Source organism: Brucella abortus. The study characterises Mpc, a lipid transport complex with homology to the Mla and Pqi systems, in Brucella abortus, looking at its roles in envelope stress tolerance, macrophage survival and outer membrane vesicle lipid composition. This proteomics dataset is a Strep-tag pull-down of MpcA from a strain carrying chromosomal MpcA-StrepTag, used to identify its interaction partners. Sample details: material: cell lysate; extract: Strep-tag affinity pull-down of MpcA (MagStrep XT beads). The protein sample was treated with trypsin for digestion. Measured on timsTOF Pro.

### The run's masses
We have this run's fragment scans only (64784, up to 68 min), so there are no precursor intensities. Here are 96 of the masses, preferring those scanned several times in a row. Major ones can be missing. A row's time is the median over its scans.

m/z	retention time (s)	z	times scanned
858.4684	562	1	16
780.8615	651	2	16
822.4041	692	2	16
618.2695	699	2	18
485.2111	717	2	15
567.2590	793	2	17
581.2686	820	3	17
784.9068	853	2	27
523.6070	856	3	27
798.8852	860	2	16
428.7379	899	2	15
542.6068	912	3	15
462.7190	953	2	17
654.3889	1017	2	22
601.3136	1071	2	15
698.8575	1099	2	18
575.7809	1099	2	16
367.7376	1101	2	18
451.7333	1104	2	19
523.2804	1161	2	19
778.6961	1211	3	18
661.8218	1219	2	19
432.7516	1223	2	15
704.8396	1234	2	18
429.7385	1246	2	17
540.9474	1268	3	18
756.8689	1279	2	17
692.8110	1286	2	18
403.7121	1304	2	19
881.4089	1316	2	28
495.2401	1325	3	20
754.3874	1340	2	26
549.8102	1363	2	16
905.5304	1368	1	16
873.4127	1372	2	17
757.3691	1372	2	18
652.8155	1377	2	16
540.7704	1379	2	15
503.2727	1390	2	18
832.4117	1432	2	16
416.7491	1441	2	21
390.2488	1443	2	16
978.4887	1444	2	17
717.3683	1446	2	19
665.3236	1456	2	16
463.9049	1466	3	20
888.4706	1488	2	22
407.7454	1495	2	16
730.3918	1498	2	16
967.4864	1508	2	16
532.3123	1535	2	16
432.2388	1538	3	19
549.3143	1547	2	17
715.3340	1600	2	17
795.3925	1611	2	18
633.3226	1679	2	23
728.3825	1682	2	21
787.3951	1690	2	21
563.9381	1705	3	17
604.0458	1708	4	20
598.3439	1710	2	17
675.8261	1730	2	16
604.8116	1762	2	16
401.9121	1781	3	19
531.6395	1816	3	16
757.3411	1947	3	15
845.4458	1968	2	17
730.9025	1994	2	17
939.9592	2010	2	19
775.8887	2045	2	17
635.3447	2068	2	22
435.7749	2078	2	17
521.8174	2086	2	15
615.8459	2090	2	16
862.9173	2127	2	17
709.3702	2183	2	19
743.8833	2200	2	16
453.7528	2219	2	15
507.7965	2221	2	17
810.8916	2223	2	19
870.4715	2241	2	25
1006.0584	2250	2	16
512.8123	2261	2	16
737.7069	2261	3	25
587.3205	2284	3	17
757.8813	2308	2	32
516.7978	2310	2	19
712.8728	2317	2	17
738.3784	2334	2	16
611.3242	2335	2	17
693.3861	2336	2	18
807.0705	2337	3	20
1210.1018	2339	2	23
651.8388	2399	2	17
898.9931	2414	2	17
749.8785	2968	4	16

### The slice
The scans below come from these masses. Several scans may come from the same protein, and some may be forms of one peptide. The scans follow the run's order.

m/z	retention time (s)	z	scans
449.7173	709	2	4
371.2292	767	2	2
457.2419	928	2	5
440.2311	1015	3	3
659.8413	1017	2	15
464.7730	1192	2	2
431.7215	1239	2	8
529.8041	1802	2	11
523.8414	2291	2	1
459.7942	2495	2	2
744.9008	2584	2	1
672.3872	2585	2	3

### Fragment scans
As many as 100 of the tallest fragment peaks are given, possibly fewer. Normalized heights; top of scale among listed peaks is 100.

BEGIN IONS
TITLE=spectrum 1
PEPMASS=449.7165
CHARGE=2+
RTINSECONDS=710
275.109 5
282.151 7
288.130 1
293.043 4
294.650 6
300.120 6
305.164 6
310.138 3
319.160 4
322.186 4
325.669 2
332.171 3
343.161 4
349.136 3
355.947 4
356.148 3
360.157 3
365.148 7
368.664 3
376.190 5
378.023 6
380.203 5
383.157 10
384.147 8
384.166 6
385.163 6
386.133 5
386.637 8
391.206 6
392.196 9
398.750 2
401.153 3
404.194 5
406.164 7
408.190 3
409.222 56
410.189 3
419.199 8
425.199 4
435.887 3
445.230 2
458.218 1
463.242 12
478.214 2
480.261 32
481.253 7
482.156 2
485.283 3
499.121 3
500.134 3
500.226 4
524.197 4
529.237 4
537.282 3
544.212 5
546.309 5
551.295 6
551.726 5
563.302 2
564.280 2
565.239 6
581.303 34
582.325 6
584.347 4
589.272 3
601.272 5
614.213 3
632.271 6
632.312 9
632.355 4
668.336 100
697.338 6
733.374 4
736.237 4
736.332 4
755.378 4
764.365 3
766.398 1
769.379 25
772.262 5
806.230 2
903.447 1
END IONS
Labelled peaks:
- 322.186: y2
- 409.222: y3
- 480.261: y4
- 581.303: y5
- 668.336: y6
- 769.379: y7
- 305.164: y2-NH3
- 391.206: y3-H2O
- 392.196: y3-NH3
- 563.302: y5-H2O
- 564.280: y5-NH3
- 282.151: y5-H2O 2+
- 325.669: y6-H2O 2+
- 376.190: y7-H2O 2+
- 300.120: b3-H2O
Putative peptide: ETSTASFR - 99%

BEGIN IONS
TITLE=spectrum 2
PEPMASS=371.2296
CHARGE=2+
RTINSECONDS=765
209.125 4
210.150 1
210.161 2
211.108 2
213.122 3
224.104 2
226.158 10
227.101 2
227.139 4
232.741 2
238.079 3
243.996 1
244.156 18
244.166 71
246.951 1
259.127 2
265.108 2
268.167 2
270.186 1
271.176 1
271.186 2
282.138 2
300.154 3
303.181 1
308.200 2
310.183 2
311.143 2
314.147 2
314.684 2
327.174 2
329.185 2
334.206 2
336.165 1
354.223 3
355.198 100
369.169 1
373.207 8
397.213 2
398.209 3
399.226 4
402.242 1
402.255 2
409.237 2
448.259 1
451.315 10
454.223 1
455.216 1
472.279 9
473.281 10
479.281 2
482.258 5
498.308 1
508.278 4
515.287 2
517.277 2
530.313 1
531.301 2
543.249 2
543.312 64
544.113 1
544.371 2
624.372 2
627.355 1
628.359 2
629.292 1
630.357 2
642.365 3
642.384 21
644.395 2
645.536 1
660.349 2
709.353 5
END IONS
Labelled peaks:
- 244.166: y2
- 373.207: y3
- 472.279: y4
- 543.312: y5
- 642.384: y6
- 270.186: b3
- 227.139: y2-NH3
- 355.198: y3-H2O
- 624.372: y6-H2O
- 227.101: int(EP)
- 300.154: int(AVE)
- 399.226: int(VAVE)
Putative peptide: VVAVEPK - 99%

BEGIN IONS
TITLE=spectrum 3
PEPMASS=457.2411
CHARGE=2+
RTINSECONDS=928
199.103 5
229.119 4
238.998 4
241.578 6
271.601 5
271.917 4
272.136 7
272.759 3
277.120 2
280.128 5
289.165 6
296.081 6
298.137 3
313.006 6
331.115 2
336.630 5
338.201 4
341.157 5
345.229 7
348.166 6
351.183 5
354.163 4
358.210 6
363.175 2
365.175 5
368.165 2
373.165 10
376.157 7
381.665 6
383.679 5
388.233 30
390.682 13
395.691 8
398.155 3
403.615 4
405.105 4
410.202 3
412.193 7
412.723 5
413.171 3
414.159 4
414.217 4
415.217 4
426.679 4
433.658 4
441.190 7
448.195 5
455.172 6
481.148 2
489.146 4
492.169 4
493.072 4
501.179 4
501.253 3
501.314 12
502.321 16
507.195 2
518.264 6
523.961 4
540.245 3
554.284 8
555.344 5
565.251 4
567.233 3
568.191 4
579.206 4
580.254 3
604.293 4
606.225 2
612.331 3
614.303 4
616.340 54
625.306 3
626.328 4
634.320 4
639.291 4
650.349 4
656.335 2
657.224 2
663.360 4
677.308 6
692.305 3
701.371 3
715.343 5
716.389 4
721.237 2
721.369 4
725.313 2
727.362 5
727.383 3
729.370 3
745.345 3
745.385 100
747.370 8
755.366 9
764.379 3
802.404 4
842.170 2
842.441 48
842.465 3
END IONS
Labelled peaks:
- 289.165: y2
- 388.233: y3
- 501.314: y4
- 616.340: y5
- 745.385: y6
- 842.441: y7
- 298.137: b3
- 413.171: b4
- 272.136: y2-NH3
- 727.383: y6-H2O
- 412.723: y7-H2O 2+
- 280.128: b3-H2O
- 229.119: int(DI)
- 554.284: int(PEDIV)
Putative peptide: APEDIVNR - 99%

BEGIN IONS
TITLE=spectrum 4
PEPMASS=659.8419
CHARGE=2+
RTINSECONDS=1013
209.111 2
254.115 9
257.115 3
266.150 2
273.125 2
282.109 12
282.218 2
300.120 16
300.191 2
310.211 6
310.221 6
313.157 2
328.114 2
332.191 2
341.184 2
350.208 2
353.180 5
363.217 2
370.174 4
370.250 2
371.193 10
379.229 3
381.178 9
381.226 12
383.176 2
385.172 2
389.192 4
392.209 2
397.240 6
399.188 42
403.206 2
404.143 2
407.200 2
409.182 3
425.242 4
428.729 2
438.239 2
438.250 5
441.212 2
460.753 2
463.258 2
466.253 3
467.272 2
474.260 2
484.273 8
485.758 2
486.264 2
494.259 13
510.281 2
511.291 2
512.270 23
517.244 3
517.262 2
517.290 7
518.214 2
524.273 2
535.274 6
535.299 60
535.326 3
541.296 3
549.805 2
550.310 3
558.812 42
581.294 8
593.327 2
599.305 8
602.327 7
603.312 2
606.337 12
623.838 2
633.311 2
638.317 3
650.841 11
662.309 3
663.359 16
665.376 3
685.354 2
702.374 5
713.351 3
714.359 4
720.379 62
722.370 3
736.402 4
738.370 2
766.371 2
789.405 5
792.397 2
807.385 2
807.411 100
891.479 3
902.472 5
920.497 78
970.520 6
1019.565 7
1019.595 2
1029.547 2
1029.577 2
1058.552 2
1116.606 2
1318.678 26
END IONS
Labelled peaks:
- 381.226: y3
- 438.250: y4
- 535.299: y5
- 606.337: y6
- 663.359: y7
- 720.379: y8
- 807.411: y9
- 920.497: y10
- 460.753: y10 2+
- 1019.565: y11
- 510.281: y11 2+
- 1116.606: y12
- 558.812: y12 2+
- 602.327: y13 2+
- 300.120: b3
- 399.188: b4
- 512.270: b5
- 599.305: b6
- 713.351: b8
- 363.217: y3-H2O
- 789.405: y9-H2O
- 549.805: y12-H2O 2+
- 593.327: y13-H2O 2+
- 282.109: b3-H2O
- 381.178: b4-H2O
- 494.259: b5-H2O
- 581.294: b6-H2O
- 638.317: b7-H2O
- 766.371: b9-H2O
- 371.193: a4
- 484.273: a5
- 685.354: a8
- 650.841: parent-H2O 2+
- 1318.678: parent
- 300.191: int(VLS)
- 310.211: int(PVL)
- 389.192: int(PGPH)
- 511.291: int(PVLSGG)
Putative peptide: DSPVLSGGAPGPHK - 99%

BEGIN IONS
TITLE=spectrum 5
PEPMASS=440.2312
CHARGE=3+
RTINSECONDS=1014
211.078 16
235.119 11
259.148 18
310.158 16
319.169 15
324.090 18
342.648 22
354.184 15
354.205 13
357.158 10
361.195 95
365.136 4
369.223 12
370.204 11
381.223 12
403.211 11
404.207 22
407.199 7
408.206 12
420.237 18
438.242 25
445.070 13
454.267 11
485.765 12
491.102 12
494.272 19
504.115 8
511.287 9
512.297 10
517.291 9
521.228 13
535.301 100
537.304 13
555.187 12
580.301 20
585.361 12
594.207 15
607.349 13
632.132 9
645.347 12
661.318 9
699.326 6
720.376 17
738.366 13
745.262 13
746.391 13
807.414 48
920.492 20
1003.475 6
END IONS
Same neutral mass as scan 4, at another charge and at about the same time. The peaks in common include that scan's y3, y4, y5, y8, y9 and y10.
Labelled peaks:
- 381.223: y3
- 438.242: y4
- 535.301: y5
- 720.376: y8
- 807.414: y9
- 404.207: y9 2+
- 920.492: y10
- 420.237: y4-H2O
- 454.267: int(PVLSG)
- 511.287: int(PVLSGG)
Putative peptide: DSPVLSGGAPGPHK - 90%

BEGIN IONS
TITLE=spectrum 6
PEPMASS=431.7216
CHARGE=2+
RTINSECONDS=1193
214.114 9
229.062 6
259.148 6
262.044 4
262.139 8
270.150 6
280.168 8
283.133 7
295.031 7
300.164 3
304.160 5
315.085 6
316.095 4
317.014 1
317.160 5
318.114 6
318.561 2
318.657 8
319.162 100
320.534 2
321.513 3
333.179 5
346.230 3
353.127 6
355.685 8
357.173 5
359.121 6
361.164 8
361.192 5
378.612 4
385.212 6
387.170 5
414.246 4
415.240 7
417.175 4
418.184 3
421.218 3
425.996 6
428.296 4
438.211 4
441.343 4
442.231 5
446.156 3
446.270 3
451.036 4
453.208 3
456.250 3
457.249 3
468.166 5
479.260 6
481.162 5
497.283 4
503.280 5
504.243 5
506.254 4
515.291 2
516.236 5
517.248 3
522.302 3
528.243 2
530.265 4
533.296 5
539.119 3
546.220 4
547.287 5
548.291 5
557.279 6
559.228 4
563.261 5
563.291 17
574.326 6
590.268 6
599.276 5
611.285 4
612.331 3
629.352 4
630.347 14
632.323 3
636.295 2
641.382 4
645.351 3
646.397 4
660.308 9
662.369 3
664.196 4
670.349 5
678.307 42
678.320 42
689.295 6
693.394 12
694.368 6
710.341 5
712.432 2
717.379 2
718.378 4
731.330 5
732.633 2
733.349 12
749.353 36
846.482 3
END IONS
Labelled peaks:
- 319.162: y3
- 563.291: y5
- 678.307: y6
- 749.353: y7
- 660.308: y6-H2O
- 731.330: y7-H2O
- 318.114: int(ADM)
Putative peptide: LADMIDGK - 50%

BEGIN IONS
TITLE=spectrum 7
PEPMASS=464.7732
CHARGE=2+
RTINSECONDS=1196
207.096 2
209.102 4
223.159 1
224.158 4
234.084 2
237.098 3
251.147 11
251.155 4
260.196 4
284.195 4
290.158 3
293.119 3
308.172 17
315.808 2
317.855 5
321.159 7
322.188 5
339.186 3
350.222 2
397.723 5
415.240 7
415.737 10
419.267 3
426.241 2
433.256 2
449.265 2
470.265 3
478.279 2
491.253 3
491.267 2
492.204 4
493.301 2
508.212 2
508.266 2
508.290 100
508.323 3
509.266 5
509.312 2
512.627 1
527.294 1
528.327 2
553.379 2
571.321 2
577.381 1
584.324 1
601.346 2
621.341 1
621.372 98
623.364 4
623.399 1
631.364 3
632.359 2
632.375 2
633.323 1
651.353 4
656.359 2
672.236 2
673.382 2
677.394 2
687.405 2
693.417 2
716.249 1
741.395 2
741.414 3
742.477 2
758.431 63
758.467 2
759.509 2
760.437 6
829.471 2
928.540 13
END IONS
Labelled peaks:
- 508.290: y4
- 621.372: y5
- 758.431: y6
- 829.471: y7
- 415.240: y7 2+
- 308.172: b3
- 478.279: b5
- 321.159: y2-NH3
- 433.256: y3-H2O
- 491.267: y4-NH3
- 928.540: parent
- 209.102: int(AH)
- 322.188: int(AHI)
Putative peptide: VAHIGLYR - 99%

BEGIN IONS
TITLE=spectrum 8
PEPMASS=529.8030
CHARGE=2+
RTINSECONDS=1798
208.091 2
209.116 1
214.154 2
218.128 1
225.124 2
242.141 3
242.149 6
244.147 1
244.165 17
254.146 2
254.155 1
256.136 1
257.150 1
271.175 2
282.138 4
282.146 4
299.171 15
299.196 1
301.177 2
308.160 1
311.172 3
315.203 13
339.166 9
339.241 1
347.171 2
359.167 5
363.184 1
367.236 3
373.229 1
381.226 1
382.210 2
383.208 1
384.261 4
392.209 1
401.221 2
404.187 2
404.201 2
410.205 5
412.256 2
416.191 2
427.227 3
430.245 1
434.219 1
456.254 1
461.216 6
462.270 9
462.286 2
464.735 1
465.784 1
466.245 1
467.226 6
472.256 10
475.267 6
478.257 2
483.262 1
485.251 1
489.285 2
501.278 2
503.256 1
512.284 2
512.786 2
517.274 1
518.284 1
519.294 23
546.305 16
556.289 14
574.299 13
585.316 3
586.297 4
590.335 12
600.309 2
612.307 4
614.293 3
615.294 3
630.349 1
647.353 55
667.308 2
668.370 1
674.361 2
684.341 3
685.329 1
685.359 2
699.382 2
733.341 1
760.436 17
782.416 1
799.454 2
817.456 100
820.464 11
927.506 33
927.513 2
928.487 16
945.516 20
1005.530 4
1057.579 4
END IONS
Labelled peaks:
- 244.165: y2
- 315.203: y3
- 462.270: y4
- 519.294: y5
- 590.335: y6
- 647.353: y7
- 760.436: y8
- 817.456: y9
- 945.516: y10
- 242.149: b2
- 299.171: b3
- 412.256: b4
- 928.487: y10-NH3
- 225.124: b2-NH3
- 282.146: b3-NH3
- 214.154: a2
- 271.175: a3
- 384.261: a4
- 347.171: int(AGFA)
Putative peptide: IQGLGAGFAPK - 99%

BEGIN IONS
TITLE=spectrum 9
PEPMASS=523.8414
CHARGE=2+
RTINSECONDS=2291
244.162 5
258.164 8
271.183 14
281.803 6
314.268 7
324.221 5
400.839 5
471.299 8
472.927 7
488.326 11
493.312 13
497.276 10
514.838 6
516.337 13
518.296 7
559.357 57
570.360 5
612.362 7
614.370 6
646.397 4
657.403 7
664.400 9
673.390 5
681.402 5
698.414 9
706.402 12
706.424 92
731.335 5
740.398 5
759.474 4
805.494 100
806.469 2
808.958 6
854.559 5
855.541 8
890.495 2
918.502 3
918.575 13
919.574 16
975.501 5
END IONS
Labelled peaks:
- 706.424: y6
- 805.494: y7
- 918.575: y8
- 488.326: b4
- 559.357: b5
- 646.397: b6
- 759.474: b7
- 471.299: b4-NH3
- 271.183: b5-H2O 2+
- 854.559: b8-H2O
- 855.541: b8-NH3
- 514.838: parent-H2O 2+
- 919.574: y8 13C
Putative peptide: KLVFASILR - 99%

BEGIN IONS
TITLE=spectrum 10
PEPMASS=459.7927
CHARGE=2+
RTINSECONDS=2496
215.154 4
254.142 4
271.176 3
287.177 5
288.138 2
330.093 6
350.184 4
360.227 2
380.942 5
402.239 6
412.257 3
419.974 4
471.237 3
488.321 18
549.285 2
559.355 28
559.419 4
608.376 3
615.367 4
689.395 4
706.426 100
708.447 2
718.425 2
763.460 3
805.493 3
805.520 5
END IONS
Against scan 9, the neutral mass is about 128.10 Da lighter. Shared peaks include scan 9's y6 and y7. Moved by the same mass: scan 9's b4 to 360.227 (b3 here).
Labelled peaks:
- 488.321: y4
- 559.355: y5
- 706.426: y6
- 805.493: y7
- 360.227: b3
- 271.176: y2-NH3
- 689.395: y6-NH3
Putative peptide: LVFASILR - 99%

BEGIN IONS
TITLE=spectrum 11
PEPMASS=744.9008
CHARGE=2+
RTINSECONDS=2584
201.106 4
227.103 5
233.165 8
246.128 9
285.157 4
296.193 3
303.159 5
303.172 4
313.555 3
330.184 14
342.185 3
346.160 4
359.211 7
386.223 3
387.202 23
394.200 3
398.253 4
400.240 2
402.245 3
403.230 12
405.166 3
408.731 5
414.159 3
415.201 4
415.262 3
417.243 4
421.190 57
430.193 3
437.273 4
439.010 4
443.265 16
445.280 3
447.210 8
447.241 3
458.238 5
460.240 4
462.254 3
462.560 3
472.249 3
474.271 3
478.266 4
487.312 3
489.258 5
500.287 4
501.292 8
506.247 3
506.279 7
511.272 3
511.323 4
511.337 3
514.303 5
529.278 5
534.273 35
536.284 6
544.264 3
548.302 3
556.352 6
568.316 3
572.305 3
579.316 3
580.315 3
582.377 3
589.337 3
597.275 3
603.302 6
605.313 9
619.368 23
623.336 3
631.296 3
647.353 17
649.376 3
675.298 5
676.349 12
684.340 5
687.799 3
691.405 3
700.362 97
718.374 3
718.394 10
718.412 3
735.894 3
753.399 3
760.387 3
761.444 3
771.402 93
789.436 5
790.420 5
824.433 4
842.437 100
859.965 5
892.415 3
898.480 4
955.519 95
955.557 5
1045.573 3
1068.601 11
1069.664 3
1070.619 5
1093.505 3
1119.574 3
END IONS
Labelled peaks:
- 417.243: y3
- 474.271: y4
- 603.302: y5
- 700.362: y6
- 771.402: y7
- 842.437: y8
- 955.519: y9
- 478.266: y9 2+
- 1068.601: y10
- 421.190: b3
- 534.273: b4
- 647.353: b5
- 718.394: b6
- 789.436: b7
- 753.399: y7-H2O
- 824.433: y8-H2O
- 233.165: a2
- 506.279: a4
- 735.894: parent-H2O 2+
- 227.103: int(PE)
- 500.287: int(LC[+57.0215]LL)
Putative peptide: FLC[+57.0215]LLAAPEGIER - 99%

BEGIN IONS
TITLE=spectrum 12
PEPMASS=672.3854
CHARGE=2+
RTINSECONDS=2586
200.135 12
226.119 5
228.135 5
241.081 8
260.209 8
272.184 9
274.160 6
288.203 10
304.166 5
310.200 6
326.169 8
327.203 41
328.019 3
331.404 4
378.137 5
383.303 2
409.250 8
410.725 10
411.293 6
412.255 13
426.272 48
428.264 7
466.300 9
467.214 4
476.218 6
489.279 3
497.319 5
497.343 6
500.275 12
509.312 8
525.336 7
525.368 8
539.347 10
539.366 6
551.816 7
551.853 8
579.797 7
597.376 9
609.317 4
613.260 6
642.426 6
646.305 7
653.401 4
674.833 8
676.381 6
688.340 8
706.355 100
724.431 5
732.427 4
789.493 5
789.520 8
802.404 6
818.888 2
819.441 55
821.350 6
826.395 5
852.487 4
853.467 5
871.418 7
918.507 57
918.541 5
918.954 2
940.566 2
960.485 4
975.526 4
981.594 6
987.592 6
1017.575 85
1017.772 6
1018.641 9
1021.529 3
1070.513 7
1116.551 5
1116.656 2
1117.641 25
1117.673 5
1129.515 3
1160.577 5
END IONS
Labelled peaks:
- 304.166: y2
- 706.355: y6
- 819.441: y7
- 918.507: y8
- 1017.575: y9
- 1116.656: y10
- 228.135: b2
- 327.203: b3
- 426.272: b4
- 525.336: b5
- 688.340: y6-H2O
- 802.404: y7-NH3
- 409.250: b4-NH3
- 497.343: a5
Putative peptide: NIVVVIPSFAER - 99%

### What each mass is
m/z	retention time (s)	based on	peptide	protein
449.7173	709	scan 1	ETSTASFR	upp
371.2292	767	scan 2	VVAVEPK	cysteine synthase (Q2YLV2)
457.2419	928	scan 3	APEDIVNR	upp
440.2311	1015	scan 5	DSPVLSGGAPGPHK	cysteine synthase (Q2YLV2)
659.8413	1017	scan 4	DSPVLSGGAPGPHK	cysteine synthase (Q2YLV2)
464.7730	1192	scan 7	VAHIGLYR	upp
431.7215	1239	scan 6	LADMIDGK (only a guess)	rpoB, if the peptide is right
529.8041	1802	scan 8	IQGLGAGFAPK	cysteine synthase (Q2YLV2)
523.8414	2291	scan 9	KLVFASILR	upp
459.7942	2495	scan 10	LVFASILR	upp
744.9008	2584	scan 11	FLC[+57.0215]LLAAPEGIER	upp
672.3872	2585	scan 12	NIVVVIPSFAER	cysteine synthase (Q2YLV2)

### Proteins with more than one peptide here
- Scans 1, 3, 7, 9, 10 and 11: 6 peptides of Uracil phosphoribosyltransferase (upp, Q576P9). These scans cover residues 22-29, 70-78, 96-103, 117-124 and 156-168 of its 208 residues.
- Scans 2, 4, 5, 8 and 12: 4 peptides of cysteine synthase (BAB1_1968, Q2YLV2). These scans cover residues 215-246 and 303-314 of its 325 residues.